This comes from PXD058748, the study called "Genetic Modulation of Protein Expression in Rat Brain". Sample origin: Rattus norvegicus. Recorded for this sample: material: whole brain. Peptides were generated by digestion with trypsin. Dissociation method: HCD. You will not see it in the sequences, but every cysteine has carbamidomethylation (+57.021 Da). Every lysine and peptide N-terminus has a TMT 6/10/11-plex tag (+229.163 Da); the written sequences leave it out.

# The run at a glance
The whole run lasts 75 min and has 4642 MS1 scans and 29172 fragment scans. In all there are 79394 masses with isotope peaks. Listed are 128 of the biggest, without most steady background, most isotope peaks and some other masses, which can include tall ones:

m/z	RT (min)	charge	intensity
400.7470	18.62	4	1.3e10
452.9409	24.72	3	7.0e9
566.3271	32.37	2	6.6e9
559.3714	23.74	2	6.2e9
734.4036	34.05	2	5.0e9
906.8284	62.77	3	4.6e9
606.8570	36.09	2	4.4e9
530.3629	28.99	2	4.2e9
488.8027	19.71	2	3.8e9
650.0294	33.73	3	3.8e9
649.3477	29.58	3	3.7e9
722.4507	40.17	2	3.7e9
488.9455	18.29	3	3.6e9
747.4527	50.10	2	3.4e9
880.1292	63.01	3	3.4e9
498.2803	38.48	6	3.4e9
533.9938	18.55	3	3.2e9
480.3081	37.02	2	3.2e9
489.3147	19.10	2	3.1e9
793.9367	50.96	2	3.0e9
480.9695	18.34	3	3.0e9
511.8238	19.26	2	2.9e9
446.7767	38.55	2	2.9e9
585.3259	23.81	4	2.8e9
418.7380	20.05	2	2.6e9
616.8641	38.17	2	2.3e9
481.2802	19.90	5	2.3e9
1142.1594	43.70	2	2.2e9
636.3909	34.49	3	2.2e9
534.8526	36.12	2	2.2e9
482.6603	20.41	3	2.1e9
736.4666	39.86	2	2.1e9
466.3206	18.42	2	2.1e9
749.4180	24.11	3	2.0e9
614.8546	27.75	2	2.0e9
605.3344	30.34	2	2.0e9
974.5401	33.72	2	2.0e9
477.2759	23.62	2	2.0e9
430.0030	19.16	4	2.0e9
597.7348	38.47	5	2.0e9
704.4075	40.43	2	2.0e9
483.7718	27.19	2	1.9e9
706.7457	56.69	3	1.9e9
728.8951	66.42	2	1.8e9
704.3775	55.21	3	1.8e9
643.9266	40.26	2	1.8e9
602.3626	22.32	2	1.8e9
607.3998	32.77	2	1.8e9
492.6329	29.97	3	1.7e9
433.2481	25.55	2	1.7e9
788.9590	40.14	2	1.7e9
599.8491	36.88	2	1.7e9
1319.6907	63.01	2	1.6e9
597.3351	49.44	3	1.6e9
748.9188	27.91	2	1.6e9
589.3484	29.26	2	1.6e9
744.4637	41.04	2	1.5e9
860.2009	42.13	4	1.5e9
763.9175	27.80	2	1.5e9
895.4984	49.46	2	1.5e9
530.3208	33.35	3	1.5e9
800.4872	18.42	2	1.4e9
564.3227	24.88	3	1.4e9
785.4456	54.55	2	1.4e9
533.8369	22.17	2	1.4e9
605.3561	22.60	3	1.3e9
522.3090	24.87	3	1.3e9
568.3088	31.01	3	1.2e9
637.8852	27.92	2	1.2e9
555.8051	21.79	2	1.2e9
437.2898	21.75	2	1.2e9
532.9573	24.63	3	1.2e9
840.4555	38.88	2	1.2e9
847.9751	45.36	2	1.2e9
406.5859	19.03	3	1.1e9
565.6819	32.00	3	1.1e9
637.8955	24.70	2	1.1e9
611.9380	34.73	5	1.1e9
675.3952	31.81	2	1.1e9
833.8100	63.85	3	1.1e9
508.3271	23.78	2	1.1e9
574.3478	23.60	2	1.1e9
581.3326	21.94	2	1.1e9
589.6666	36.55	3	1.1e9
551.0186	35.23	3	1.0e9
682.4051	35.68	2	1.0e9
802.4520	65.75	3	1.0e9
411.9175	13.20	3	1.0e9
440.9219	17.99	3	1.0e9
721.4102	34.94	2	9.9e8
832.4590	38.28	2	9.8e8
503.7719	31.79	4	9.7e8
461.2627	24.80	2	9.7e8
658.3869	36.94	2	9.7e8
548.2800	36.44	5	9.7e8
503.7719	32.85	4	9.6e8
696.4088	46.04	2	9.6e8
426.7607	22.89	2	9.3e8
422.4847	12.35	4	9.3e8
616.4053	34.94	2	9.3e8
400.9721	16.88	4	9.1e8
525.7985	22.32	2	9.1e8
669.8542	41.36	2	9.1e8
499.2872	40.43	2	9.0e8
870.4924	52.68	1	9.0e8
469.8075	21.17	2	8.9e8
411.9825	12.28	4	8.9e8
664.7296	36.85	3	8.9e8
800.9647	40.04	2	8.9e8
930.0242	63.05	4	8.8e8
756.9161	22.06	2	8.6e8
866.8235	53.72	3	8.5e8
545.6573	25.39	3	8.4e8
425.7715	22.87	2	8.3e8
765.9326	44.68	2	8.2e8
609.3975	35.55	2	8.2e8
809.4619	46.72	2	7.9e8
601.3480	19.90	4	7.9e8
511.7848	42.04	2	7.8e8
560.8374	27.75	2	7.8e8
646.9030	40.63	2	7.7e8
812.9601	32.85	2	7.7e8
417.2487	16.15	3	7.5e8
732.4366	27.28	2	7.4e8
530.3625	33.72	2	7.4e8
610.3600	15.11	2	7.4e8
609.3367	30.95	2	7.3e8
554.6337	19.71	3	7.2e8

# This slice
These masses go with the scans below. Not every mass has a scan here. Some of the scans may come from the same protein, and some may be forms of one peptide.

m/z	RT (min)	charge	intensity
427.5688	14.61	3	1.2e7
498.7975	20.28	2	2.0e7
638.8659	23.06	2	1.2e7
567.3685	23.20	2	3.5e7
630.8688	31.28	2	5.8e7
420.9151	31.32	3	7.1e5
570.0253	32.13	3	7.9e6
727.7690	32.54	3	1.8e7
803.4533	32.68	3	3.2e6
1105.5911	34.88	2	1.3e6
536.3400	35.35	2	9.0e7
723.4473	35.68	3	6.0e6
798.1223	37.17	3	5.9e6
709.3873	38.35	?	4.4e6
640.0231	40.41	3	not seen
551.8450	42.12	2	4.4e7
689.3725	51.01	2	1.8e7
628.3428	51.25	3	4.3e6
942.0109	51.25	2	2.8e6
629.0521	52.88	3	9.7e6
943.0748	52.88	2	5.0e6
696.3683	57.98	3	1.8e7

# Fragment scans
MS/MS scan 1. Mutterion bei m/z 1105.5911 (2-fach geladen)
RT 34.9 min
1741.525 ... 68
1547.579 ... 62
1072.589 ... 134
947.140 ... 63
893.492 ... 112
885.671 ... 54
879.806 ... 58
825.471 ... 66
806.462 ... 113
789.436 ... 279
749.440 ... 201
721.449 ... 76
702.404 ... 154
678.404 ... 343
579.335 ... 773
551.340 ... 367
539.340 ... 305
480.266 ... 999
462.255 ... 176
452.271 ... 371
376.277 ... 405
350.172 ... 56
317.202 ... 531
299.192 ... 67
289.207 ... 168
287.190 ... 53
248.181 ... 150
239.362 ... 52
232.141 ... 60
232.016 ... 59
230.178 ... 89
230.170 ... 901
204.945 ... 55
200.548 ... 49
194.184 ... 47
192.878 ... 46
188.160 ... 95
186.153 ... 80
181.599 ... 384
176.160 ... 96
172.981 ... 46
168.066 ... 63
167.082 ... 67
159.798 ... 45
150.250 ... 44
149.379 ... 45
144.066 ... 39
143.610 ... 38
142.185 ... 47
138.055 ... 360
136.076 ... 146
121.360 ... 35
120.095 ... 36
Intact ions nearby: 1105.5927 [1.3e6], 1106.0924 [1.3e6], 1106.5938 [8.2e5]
Sequences that fit:
1) SYVVAGSTGSPSVSYYK [near certain, 99%]
Annotated peaks: 136.076 = imm Y, 230.170 = cleaved tag, 289.207 = a1+, 317.202 = b1+, 350.172 = internal VSY, 376.277 = y1+, 452.271 = a2+, 462.255 = b2-H2O+, 480.266 = b2+, 539.340 = y2+, 551.340 = a3+, 579.335 = b3+, 678.404 = b4+, 702.404 = y3+, 721.449 = a5+, 749.440 = b5+, 789.436 = y4+, 806.462 = b6+, 893.492 = b7+, 1072.589 = y7+

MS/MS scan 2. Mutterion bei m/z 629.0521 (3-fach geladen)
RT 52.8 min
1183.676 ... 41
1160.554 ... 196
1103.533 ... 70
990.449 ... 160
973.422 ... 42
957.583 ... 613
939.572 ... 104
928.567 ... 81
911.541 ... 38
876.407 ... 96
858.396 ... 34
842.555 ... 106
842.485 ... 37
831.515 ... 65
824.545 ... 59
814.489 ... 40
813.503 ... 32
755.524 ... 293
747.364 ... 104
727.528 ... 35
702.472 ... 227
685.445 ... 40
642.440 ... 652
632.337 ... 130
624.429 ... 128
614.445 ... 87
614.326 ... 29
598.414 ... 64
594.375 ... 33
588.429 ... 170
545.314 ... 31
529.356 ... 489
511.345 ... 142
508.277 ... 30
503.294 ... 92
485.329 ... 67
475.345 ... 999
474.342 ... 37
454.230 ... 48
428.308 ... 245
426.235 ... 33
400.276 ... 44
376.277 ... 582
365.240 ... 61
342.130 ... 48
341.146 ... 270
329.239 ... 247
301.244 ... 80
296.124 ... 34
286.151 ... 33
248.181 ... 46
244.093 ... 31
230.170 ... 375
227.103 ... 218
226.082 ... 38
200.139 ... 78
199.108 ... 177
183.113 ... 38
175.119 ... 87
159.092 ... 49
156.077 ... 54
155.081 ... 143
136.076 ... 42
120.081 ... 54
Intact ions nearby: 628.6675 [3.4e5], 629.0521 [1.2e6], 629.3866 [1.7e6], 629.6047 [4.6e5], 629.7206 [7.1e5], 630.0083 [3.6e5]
Sequences that fit:
1) VVTLLSDPENIVK [near certain, 99%]
Annotated peaks: 199.108 = internal PE-CO, 226.082 = internal EN-H2O, 227.103 = internal PE, 230.170 = cleaved tag, 244.093 = internal EN, 301.244 = a1+, 329.239 = b1+, 341.146 = internal PEN, 342.130 = internal DPE, 376.277 = y1+, 428.308 = b2+, 454.230 = internal PENI, 475.345 = y2+, 511.345 = b3-H2O+, 529.356 = b3+, 588.429 = y3+, 614.445 = a4+, 624.429 = b4-H2O+, 642.440 = b4+, 685.445 = y4-NH3+, 702.472 = y4+, 727.528 = a5+, 755.524 = b5+, 813.503 = y5-H2O+, 814.489 = y5-NH3+, 824.545 = b6-H2O+, 831.515 = y5+, 842.555 = b6+, 911.541 = y6-NH3+, 928.567 = y6+, 939.572 = b7-H2O+, 957.583 = b7+, 1183.676 = b9+

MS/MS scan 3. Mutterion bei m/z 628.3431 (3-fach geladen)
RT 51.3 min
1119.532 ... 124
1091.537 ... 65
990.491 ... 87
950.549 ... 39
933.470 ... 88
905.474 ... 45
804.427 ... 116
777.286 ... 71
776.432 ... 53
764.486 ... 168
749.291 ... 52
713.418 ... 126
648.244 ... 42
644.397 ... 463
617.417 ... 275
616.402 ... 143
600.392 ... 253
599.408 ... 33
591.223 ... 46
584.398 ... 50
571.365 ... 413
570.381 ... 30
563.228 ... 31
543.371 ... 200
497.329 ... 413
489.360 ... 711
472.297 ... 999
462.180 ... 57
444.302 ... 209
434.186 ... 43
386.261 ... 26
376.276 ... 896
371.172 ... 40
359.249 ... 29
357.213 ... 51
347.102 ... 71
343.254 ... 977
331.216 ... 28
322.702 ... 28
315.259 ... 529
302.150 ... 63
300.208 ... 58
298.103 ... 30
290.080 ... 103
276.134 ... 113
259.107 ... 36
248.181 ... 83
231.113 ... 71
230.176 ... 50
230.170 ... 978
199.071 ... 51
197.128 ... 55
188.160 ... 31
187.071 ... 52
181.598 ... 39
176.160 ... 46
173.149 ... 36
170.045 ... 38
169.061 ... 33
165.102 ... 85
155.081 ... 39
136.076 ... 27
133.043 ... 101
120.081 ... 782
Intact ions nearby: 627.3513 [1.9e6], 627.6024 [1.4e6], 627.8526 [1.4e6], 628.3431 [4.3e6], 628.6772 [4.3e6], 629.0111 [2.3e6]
Sequences that fit:
1) IPGFCEGEFQIK [near certain, 99%]
Annotated peaks: 120.081 = imm F, 133.043 = imm C(cam), 155.081 = internal PG, 169.061 = internal EG-H2O, 187.071 = internal EG, 230.170 = cleaved tag, 276.134 = internal FQ, 290.080 = internal CE, 302.150 = internal PGF, 315.259 = a1+, 343.254 = b1+, 347.102 = internal CEG, 359.249 = y1-NH3+, 376.276 = y1+, 462.180 = internal PGFC, 489.360 = y2+, 497.329 = b3+, 591.223 = internal PGFCE, 599.408 = y3-H2O+, 600.392 = y3-NH3+, 616.402 = a4+, 617.417 = y3+, 644.397 = b4+, 648.244 = internal PGFCEG, 764.486 = y4+, 776.432 = a5+, 804.427 = b5+, 905.474 = a6+, 933.470 = b6+, 950.549 = y6+, 990.491 = b7+, 1091.537 = a8+, 1119.532 = b8+

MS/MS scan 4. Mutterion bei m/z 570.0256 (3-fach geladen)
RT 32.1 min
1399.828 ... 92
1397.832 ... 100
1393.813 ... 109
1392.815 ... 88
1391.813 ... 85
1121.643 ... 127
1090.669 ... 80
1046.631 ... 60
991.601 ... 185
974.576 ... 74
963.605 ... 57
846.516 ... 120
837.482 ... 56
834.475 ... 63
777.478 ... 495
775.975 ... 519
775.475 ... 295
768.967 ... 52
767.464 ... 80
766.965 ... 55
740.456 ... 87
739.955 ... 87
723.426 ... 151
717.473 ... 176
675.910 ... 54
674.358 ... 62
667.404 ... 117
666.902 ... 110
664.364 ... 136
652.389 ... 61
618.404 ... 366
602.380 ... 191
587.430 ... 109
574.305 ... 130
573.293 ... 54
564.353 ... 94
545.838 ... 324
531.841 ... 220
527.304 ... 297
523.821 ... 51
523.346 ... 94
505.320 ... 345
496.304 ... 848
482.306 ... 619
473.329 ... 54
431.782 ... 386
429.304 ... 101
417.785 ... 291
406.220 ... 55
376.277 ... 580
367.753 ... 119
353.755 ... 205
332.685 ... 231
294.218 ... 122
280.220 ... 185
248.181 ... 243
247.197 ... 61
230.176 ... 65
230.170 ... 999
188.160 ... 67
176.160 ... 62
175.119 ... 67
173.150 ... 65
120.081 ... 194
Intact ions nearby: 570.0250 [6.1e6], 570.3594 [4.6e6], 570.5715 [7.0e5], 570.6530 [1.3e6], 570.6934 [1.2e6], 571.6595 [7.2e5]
Sequences that fit:
1) KFQEVLEK [near certain, 99%]
Annotated peaks: 120.081 = imm F, 230.170 = cleaved tag, 294.218 = b1++, 367.753 = b2++, 376.277 = y1+, 431.782 = b3++, 496.304 = b4++, 505.320 = y2+, 545.838 = b5++, 564.353 = parent-NH3+++, 587.430 = b1+, 602.380 = b6++, 618.404 = y3+, 666.902 = b7++, 667.404 = b7++ M+1, 717.473 = y4+, 846.516 = y5+, 963.605 = a4+, 974.576 = y6+, 991.601 = b4+, 1090.669 = b5+, 1121.643 = y7+

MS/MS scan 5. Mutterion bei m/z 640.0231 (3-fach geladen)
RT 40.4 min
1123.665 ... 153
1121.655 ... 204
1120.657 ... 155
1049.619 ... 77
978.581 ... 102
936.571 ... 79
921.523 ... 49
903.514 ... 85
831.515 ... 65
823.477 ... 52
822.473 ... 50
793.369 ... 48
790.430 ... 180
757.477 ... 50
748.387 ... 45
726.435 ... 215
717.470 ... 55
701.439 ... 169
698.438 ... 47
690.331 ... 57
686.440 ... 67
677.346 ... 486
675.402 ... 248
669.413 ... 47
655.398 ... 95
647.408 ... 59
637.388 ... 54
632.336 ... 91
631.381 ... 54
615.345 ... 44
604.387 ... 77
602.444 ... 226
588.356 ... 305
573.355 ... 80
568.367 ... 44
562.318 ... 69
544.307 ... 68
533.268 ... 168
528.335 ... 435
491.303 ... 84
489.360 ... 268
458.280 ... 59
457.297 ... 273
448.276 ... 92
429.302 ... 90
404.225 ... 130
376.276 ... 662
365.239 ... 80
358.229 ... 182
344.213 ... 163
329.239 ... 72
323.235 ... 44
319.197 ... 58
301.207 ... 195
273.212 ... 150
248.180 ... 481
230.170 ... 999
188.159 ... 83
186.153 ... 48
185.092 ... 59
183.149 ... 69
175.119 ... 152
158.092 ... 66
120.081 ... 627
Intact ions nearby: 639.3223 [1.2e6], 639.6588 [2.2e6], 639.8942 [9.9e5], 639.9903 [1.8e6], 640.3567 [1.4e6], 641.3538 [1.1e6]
Sequences that fit:
1) QPISAPLFSCPDK [near certain, 99%]
Annotated peaks: 120.081 = imm F, 230.170 = cleaved tag, 358.229 = b1+, 376.276 = y1+, 491.303 = y2+, 568.367 = b3+, 588.356 = y3+, 632.336 = y9++, 637.388 = b4-H2O+, 655.398 = b4+, 698.438 = a5+, 726.435 = b5+, 748.387 = y4+, 936.571 = b7+
Probably co-isolated: AFNDLLK, 2+, precursor 639.89. Ions: 448.276 = b2+, 489.360 = y2+, 562.318 = b3+, 602.444 = y3+, 677.346 = b4+, 717.470 = y4+, 790.430 = b5+, 831.515 = y5+, 903.514 = b6+, 978.581 = y6+

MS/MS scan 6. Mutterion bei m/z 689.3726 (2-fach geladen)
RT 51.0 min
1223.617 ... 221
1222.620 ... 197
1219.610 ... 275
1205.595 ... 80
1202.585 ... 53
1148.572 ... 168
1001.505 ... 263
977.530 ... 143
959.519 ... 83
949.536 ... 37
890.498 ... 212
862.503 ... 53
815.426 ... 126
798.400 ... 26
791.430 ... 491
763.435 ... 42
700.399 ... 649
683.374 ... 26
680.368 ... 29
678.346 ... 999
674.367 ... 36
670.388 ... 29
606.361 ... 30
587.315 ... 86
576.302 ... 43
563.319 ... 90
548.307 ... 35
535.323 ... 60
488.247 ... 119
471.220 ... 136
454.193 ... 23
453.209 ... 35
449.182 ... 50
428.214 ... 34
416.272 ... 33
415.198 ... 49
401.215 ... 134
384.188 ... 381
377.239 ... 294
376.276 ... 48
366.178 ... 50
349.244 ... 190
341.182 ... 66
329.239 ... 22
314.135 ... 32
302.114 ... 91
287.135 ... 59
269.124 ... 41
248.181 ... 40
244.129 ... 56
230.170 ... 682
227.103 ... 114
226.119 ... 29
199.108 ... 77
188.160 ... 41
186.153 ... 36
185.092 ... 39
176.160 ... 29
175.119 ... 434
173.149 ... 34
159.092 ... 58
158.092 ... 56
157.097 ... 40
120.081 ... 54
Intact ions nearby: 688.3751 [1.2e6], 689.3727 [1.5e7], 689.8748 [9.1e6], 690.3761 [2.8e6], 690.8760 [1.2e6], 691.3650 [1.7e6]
Sequences that fit:
1) FWDLVSPER [near certain, 99%]
Annotated peaks: 120.081 = imm F, 157.097 = internal SP-CO, 158.092 = y1-NH3+, 159.092 = imm W, 175.119 = y1+, 185.092 = internal SP, 199.108 = internal PE-CO, 227.103 = internal PE, 230.170 = cleaved tag, 287.135 = y2-NH3+, 302.114 = internal WD, 314.135 = internal SPE, 349.244 = a1+, 377.239 = b1+, 384.188 = y3-NH3+, 401.215 = y3+, 415.198 = internal WDL, 471.220 = y4-NH3+, 488.247 = y4+, 535.323 = a2+, 563.319 = b2+, 587.315 = y5+, 678.346 = b3+, 680.368 = parent-H2O++, 683.374 = y6-NH3+, 700.399 = y6+, 763.435 = a4+, 791.430 = b4+, 798.400 = y7-NH3+, 815.426 = y7+, 862.503 = a5+, 890.498 = b5+, 949.536 = a6+, 959.519 = b6-H2O+, 977.530 = b6+, 1001.505 = y8+

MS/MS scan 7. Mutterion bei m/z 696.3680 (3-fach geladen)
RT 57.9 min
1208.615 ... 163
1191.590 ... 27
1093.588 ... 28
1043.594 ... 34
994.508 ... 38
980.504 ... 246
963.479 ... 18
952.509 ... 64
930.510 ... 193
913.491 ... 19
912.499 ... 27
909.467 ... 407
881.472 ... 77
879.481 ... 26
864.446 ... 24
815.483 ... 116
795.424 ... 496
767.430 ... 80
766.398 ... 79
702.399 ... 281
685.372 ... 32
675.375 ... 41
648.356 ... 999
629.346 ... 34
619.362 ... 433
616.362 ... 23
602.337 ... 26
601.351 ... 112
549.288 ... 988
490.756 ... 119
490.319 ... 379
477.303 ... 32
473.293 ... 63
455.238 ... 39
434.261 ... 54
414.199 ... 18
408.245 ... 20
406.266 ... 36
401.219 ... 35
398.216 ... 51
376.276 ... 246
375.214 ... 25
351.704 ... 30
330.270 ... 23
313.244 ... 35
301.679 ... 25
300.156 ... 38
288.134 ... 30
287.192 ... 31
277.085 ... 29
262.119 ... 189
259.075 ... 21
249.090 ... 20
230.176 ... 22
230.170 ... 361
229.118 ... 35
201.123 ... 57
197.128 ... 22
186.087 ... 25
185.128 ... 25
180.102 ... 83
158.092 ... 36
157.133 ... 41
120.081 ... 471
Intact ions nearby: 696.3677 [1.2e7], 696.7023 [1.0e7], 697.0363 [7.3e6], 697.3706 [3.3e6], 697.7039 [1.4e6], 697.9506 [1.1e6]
Sequences that fit:
1) GFDVFNALDLM[+15.9949]ENK [near certain, 99%]
Annotated peaks: 120.081 = imm F, 157.133 = internal AL-CO, 158.092 = internal NA-CO, 185.128 = internal AL, 186.087 = internal NA, 201.123 = internal LD-CO, 229.118 = internal LD, 230.170 = cleaved tag, 249.090 = internal M[+15.9949]E-CO, 259.075 = internal M[+15.9949]E-H2O, 262.119 = internal FN, 277.085 = internal M[+15.9949]E, 287.192 = b1+, 300.156 = internal ALD, 376.276 = y1+, 406.266 = a2+, 414.199 = internal NALD, 434.261 = b2+, 473.293 = y2-NH3+, 490.319 = y2+, 549.288 = b3+, 601.351 = y3-H2O+, 602.337 = y3-NH3+, 619.362 = y3+, 648.356 = b4+, 702.399 = y4-CH4SO+, 766.398 = y4+, 767.430 = a5+, 795.424 = b5+, 815.483 = y5-CH4SO+, 879.481 = y5+, 881.472 = a6+, 909.467 = b6+, 930.510 = y6-CH4SO+, 952.509 = a7+, 963.479 = b7-NH3+, 980.504 = b7+, 994.508 = y6+, 1043.594 = y7-CH4SO+, 1093.588 = b8+, 1191.590 = b9-NH3+, 1208.615 = b9+

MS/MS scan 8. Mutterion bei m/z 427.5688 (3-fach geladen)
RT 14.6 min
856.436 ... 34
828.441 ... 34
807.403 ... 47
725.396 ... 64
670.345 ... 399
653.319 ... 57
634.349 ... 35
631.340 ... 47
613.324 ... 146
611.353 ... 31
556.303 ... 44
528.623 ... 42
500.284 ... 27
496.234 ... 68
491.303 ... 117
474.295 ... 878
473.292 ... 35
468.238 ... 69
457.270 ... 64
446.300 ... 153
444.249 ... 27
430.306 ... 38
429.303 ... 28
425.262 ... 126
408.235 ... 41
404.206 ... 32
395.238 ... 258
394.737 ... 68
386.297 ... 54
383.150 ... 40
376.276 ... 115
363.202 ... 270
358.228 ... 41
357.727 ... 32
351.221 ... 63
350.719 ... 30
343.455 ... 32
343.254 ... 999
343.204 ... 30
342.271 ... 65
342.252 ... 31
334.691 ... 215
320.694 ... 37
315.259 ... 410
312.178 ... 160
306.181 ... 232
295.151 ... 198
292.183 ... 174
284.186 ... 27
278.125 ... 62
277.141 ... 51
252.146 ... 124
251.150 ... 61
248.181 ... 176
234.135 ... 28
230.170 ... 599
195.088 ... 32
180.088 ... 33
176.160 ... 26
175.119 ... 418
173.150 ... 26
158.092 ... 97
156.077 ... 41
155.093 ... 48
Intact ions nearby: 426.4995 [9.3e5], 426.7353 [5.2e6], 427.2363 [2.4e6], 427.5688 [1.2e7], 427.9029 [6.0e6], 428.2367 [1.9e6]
Sequences that fit:
1) IMHGGMIHR [near certain, 99%]
Annotated peaks: 158.092 = y1-NH3+, 175.119 = y1+, 195.088 = internal HG, 230.170 = cleaved tag, 251.150 = internal IH, 295.151 = y2-NH3+, 306.181 = b3++, 312.178 = y2+, 315.259 = a1+, 334.691 = b4++, 343.254 = b1+, 363.202 = b5++, 383.150 = internal MHGG, 404.206 = y7++, 408.235 = y3-NH3+, 425.262 = y3+, 446.300 = a2+, 474.295 = b2+, 556.303 = y4+, 611.353 = b3+, 613.324 = y5+, 653.319 = y6-NH3+, 670.345 = y6+, 725.396 = b5+, 807.403 = y7+, 828.441 = a6+, 856.436 = b6+

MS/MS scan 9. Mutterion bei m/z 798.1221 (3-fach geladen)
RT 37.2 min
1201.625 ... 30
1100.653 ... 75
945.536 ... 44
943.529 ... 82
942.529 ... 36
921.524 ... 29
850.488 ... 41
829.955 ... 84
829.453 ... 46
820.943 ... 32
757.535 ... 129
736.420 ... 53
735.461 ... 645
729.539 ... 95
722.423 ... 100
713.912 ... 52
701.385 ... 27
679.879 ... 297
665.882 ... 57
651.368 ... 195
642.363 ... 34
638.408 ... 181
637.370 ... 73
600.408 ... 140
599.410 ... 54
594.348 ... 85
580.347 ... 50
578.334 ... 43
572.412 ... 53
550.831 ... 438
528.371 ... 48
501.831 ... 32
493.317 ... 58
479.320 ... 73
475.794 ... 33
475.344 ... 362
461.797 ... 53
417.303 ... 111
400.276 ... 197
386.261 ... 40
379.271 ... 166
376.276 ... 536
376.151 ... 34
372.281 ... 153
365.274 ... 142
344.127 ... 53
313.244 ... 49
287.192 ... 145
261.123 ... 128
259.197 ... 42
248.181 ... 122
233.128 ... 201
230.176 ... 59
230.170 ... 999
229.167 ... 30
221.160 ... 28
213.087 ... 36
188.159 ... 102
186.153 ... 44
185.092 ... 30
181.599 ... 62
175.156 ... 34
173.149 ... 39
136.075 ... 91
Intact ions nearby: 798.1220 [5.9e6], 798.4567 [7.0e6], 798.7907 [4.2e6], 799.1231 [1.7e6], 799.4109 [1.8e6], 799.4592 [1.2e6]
Sequences that fit:
1) GLKPMDSNGLADPYVK [near certain, 99%]
Annotated peaks: 136.075 = imm Y, 185.092 = internal DP-CO, 213.087 = internal DP, 230.170 = cleaved tag, 233.128 = internal PY-CO, 259.197 = a1+, 261.123 = internal PY, 287.192 = b1+, 344.127 = internal PMD, 372.281 = a2+, 376.151 = internal DPY, 376.276 = y1+, 379.271 = b3++, 400.276 = b2+, 475.344 = y2+, 493.317 = b5++, 550.831 = b6++, 594.348 = b7++, 638.408 = y3+, 642.363 = b8-H2O++, 651.368 = b8++, 679.879 = b9++, 701.385 = internal KPMD, 729.539 = a3+, 735.461 = y4+, 736.420 = b10++, 757.535 = b3+, 820.943 = b12-NH3++, 829.453 = b12++, 829.955 = b12++ M+1, 850.488 = y5+, 921.524 = y6+, 1100.653 = b6+

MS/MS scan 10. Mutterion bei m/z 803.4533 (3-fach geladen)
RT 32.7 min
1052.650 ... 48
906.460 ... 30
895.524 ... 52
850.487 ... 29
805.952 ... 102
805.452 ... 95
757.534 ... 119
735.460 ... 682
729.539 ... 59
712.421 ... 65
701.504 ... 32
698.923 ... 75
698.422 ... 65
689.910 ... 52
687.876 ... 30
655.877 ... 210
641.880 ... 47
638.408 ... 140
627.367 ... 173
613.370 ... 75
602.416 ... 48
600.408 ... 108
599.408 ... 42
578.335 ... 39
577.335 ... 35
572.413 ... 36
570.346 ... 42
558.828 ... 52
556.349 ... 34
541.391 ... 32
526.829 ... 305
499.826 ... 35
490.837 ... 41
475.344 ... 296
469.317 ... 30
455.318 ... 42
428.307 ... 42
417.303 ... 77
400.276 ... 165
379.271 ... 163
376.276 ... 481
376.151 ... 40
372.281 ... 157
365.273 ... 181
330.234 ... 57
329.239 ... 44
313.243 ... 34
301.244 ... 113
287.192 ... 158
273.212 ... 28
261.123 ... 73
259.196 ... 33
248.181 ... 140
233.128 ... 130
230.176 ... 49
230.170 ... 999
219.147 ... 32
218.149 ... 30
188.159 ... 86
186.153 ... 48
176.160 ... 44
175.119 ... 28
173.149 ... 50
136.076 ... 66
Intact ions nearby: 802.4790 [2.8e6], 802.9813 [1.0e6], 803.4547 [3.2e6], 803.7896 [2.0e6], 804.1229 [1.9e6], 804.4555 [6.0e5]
Relative to scan 9, this peptide measures about 15.99 Da heavier. The peaks in common include scan 9's b2+, b3+, b3++, y1+, y2+, y3+, y4+ and y5+. Moved by the same mass, divided by the ion's charge: that scan's b6++ to 558.828, b9++ to 687.876.
Sequences that fit:
1) GLKPM[+15.9949]DSNGLADPYVK [near certain, 99%]
Annotated peaks: 136.076 = imm Y, 230.170 = cleaved tag, 259.196 = a1+, 287.192 = b1+, 372.281 = a2+, 376.151 = internal DPY, 376.276 = y1+, 379.271 = b3++, 400.276 = b2+, 475.344 = y2+, 558.828 = b6++, 638.408 = y3+, 687.876 = b9++, 729.539 = a3+, 735.460 = y4+, 757.534 = b3+, 850.487 = y5+, 1052.650 = b6-CH4SO+

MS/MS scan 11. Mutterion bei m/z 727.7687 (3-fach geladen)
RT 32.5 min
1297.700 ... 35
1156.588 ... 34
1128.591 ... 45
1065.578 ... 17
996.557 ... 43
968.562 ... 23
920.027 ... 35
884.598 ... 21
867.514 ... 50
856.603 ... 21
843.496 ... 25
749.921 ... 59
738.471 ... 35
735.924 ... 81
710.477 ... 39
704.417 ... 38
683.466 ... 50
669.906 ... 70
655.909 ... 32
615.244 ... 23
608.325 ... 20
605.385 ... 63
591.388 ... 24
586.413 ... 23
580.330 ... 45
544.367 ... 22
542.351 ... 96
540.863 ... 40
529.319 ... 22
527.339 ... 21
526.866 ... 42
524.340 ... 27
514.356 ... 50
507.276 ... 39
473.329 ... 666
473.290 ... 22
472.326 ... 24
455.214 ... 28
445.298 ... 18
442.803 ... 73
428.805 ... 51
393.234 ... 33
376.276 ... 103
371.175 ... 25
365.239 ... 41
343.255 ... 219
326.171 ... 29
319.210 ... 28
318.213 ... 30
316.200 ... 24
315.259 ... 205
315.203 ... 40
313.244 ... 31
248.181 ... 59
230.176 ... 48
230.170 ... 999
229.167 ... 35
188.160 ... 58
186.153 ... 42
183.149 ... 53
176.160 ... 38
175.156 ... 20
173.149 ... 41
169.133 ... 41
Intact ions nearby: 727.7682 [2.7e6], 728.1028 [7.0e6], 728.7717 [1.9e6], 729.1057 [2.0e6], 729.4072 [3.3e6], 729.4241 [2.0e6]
Sequences that fit:
1) LPSKPVEECPIPK [near certain, 99%]
Annotated peaks: 230.170 = cleaved tag, 315.259 = a1+, 326.171 = internal PVE, 343.255 = b1+, 371.175 = internal CPI, 376.276 = y1+, 442.803 = b4++, 455.214 = internal PVEE, 473.329 = y2+, 524.340 = internal PSK-H2O, 527.339 = b3+, 540.863 = b6++, 542.351 = internal PSK, 586.413 = y3+, 605.385 = b7++, 615.244 = internal PVEEC, 669.906 = b8++, 683.466 = y4+, 738.471 = internal PSKPV, 749.921 = b9++, 843.496 = y5+, 856.603 = a4+, 867.514 = internal PSKPVE, 884.598 = b4+, 920.027 = y12++, 1297.700 = y9+

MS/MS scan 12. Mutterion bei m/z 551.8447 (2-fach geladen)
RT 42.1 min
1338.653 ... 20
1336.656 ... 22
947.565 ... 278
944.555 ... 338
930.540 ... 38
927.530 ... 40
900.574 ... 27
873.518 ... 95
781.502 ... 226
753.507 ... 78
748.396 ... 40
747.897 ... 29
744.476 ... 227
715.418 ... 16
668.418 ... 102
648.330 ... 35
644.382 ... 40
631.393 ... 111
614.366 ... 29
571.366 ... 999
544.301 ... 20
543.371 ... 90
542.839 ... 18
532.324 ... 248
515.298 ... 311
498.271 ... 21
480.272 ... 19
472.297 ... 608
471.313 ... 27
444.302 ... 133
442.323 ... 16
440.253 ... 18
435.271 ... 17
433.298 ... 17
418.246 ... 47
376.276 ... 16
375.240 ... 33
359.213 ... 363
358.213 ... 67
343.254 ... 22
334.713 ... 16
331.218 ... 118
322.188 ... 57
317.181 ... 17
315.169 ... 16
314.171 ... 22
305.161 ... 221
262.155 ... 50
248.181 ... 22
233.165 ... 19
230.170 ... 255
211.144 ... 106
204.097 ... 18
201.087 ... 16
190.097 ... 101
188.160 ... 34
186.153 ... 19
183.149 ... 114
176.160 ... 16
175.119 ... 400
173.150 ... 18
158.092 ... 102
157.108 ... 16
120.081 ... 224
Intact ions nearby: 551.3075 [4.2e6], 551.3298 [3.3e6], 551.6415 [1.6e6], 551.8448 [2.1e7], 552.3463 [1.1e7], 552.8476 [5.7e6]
Sequences that fit:
1) EIVPLFR [near certain, 99%]
Annotated peaks: 120.081 = imm F, 157.108 = y1-H2O+, 158.092 = y1-NH3+, 175.119 = y1+, 183.149 = internal PL-CO, 211.144 = internal PL, 230.170 = cleaved tag, 305.161 = y2-NH3+, 322.188 = y2+, 331.218 = a1+, 358.213 = internal PLF, 359.213 = b1+, 418.246 = y3-NH3+, 435.271 = y3+, 444.302 = a2+, 472.297 = b2+, 515.298 = y4-NH3+, 532.324 = y4+, 542.839 = parent-H2O++, 543.371 = a3+, 571.366 = b3+, 614.366 = y5-NH3+, 631.393 = y5+, 668.418 = b4+, 744.476 = y6+, 753.507 = a5+, 781.502 = b5+

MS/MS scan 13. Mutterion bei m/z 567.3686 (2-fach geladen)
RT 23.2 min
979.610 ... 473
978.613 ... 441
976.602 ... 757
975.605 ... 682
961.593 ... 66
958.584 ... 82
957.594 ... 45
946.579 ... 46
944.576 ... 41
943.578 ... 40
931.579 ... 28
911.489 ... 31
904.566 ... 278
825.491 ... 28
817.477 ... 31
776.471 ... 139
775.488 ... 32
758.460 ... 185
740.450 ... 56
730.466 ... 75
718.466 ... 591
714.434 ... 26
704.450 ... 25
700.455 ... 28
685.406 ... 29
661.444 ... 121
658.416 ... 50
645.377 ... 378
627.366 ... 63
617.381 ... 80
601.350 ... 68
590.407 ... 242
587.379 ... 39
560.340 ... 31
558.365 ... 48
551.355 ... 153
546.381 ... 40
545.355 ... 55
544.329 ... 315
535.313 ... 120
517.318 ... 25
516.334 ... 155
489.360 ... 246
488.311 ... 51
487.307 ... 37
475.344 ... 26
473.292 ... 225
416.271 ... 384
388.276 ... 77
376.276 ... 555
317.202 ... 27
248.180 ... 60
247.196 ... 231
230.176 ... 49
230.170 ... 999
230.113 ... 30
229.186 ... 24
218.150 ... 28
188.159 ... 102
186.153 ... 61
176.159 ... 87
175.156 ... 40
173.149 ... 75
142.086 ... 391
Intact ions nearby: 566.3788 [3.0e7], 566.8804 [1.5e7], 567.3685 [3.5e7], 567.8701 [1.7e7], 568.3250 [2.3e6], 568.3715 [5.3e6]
Sequences that fit:
1) GSVATLK [very likely, 85%]
Annotated peaks: 230.170 = cleaved tag, 376.276 = y1+, 473.292 = b3+, 489.360 = y2+, 516.334 = a4+, 544.329 = b4+, 558.365 = parent-H2O++, 590.407 = y3+, 617.381 = a5+, 627.366 = b5-H2O+, 645.377 = b5+, 661.444 = y4+, 730.466 = a6+, 740.450 = b6-H2O+, 758.460 = b6+

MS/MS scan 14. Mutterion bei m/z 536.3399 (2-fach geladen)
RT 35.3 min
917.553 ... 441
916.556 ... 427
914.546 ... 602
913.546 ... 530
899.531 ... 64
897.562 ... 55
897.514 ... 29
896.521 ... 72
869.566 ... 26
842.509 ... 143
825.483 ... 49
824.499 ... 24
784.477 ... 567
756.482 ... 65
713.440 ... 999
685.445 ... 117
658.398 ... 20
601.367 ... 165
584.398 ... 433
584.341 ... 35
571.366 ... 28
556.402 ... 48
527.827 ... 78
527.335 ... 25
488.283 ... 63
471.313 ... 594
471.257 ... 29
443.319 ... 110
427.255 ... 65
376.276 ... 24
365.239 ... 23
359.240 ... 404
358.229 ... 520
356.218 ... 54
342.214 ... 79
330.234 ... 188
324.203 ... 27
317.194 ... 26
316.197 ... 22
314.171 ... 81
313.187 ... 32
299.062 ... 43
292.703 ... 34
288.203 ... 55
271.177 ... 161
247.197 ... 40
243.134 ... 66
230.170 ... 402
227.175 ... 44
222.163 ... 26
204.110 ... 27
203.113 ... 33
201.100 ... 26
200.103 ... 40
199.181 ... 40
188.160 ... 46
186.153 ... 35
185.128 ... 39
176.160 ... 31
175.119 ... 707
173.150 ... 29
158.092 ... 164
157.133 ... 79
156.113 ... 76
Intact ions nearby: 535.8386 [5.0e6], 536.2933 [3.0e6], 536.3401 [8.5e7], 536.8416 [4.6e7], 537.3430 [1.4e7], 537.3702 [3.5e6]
Sequences that fit:
1) QILEALR [likely, 70%]
2) QLLEALR [long shot, 25%]
I/L variants: identical fragment masses.
Annotated peaks under the best match: 157.133 = internal AL-CO, 158.092 = y1-NH3+, 175.119 = y1+, 185.128 = internal AL, 199.181 = internal IL-CO, 227.175 = internal IL, 230.170 = cleaved tag, 243.134 = internal LE, 271.177 = y2-NH3+, 288.203 = y2+, 314.171 = internal LEA, 330.234 = a1+, 342.214 = y3-NH3+, 356.218 = internal ILE, 358.229 = b1+, 359.240 = y3+, 427.255 = internal ILEA, 443.319 = a2+, 471.257 = y4-NH3+, 471.313 = b2+, 488.283 = y4+, 527.335 = parent-H2O++, 527.827 = parent-NH3++, 556.402 = a3+, 584.341 = y5-NH3+, 584.398 = b3+, 601.367 = y5+, 685.445 = a4+, 713.440 = b4+, 756.482 = a5+, 784.477 = b5+, 869.566 = a6+, 897.562 = b6+

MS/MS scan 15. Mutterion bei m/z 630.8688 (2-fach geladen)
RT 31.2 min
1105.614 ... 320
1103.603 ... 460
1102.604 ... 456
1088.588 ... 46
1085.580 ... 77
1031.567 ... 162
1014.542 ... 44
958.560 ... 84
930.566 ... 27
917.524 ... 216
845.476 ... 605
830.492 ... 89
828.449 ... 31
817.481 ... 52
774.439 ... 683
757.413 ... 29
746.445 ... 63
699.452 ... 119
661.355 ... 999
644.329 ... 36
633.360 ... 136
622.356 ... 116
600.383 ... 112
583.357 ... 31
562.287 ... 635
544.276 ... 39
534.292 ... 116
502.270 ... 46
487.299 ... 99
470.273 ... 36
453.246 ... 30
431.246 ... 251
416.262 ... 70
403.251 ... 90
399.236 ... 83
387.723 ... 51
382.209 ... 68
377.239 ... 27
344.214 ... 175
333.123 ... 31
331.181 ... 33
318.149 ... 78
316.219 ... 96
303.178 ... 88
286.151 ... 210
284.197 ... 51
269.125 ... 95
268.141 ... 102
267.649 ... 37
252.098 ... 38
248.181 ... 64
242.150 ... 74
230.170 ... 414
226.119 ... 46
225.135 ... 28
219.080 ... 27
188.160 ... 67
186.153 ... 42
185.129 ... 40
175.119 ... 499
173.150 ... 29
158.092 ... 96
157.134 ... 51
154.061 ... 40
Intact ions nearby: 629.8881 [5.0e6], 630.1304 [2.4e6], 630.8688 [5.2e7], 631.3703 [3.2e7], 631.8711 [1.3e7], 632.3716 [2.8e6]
Sequences that fit:
1) NSMVLALQR [near certain, 99%]
Annotated peaks: 157.134 = internal LA-CO, 158.092 = y1-NH3+, 175.119 = y1+, 185.129 = internal LA, 219.080 = internal SM, 230.170 = cleaved tag, 242.150 = internal LQ, 284.197 = internal VLA, 286.151 = y2-NH3+, 303.178 = y2+, 316.219 = a1+, 318.149 = internal SMV, 344.214 = b1+, 399.236 = y3-NH3+, 403.251 = a2+, 416.262 = y3+, 431.246 = b2+, 470.273 = y4-NH3+, 487.299 = y4+, 534.292 = a3+, 544.276 = b3-H2O+, 562.287 = b3+, 583.357 = y5-NH3+, 600.383 = y5+, 622.356 = parent-NH3++, 633.360 = a4+, 644.329 = b4-NH3+, 661.355 = b4+, 699.452 = y6+, 746.445 = a5+, 757.413 = b5-NH3+, 774.439 = b5+, 817.481 = a6+, 828.449 = b6-NH3+, 830.492 = y7+, 845.476 = b6+, 917.524 = y8+, 930.566 = a7+, 958.560 = b7+

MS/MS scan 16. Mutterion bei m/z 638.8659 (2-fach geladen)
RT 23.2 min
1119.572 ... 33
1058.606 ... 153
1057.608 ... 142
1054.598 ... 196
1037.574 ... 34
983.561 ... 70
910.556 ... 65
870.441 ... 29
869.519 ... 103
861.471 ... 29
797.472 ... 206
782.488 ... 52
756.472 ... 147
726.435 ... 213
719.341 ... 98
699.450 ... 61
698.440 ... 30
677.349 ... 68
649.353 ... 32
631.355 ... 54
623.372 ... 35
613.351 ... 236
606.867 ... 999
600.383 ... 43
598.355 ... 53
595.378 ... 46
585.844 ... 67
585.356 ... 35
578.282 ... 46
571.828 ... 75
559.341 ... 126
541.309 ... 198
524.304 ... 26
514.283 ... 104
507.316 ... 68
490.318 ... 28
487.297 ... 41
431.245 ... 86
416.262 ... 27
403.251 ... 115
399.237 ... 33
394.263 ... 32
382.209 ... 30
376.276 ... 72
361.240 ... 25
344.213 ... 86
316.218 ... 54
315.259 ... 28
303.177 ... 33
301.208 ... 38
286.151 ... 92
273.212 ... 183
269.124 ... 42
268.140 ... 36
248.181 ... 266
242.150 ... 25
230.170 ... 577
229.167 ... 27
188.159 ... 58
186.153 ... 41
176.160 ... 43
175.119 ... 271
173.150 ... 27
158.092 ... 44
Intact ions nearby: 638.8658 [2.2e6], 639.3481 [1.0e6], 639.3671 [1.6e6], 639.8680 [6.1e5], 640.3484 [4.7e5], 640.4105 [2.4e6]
Compared with scan 15, the neutral mass is about 15.99 Da heavier. Recurring here: scan 15's b1+, b2+, y1+, y2+, y3+, y4+, y5+ and y6+. Shifted by that mass: scan 15's b3+ to 578.282, b4+ to 677.349, b6+ to 861.471.
Sequences that fit:
1) NSM[+15.9949]VLALQR [near certain, 99%]
Annotated peaks: 158.092 = y1-NH3+, 175.119 = y1+, 230.170 = cleaved tag, 286.151 = y2-NH3+, 303.177 = y2+, 316.218 = a1+, 344.213 = b1+, 399.237 = y3-NH3+, 403.251 = a2+, 416.262 = y3+, 431.245 = b2+, 487.297 = y4+, 514.283 = b3-CH4SO+, 578.282 = b3+, 600.383 = y5+, 606.867 = parent-CH4SO++, 613.351 = b4-CH4SO+, 649.353 = a4+, 677.349 = b4+, 699.450 = y6+, 726.435 = b5-CH4SO+, 782.488 = y7-CH4SO+, 797.472 = b6-CH4SO+, 861.471 = b6+, 869.519 = y8-CH4SO+, 910.556 = b7-CH4SO+

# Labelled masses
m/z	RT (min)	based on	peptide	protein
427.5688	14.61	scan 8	IMHGGMIHR	Cask
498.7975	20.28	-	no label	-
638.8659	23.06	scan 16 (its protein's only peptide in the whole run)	NSM[+15.9949]VLALQR	Gstt2 (rests on one peptide)
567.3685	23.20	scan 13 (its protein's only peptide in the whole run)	GSVATLK	Spen (rests on one peptide)
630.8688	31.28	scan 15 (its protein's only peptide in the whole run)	NSMVLALQR	Gstt2 (rests on one peptide)
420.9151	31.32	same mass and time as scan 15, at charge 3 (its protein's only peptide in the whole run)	NSMVLALQR	Gstt2 (rests on one peptide)
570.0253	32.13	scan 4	KFQEVLEK	Tcp11l1
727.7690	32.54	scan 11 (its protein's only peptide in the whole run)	LPSKPVEECPIPK	Smcr8 (rests on one peptide)
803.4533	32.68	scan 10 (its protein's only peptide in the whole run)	GLKPM[+15.9949]DSNGLADPYVK	Rph3a (rests on one peptide)
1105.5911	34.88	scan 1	SYVVAGSTGSPSVSYYK	Pik3r4
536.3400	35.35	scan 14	QILEALR (I or L uncertain)	Cask
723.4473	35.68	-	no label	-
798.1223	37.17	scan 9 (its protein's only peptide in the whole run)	GLKPMDSNGLADPYVK	Rph3a (rests on one peptide)
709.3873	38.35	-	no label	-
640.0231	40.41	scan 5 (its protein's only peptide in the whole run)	QPISAPLFSCPDK	Glcci1 (rests on one peptide)
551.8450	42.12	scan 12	EIVPLFR	Tcp11l1
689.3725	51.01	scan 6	FWDLVSPER	Pik3r4
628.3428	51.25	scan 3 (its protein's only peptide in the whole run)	IPGFCEGEFQIK	Serinc3 (rests on one peptide)
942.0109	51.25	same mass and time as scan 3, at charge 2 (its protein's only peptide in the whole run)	IPGFCEGEFQIK	Serinc3 (rests on one peptide)
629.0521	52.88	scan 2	VVTLLSDPENIVK	Pik3r4
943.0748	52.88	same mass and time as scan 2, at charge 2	VVTLLSDPENIVK	Pik3r4
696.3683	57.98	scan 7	GFDVFNALDLM[+15.9949]ENK	Nmt1

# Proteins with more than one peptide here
- Scans 1, 2 and 6: 3 peptides of Phosphoinositide 3-kinase regulatory subunit 4 (Pik3r4, P0C0R5). These scans cover residues 541-553 and 1267-1292 of its 1358 residues.
- Scans 4 and 12: 2 peptides of T-complex 11 like 1 (Tcp11l1, A0A8I5ZPS2). These scans cover residues 207-213 and 249-256 of its 548 residues.
- Scans 8 and 14: 2 peptides of Peripheral plasma membrane protein CASK (Cask, Q62915). These scans cover residues 124-130 and 518-526 of its 909 residues.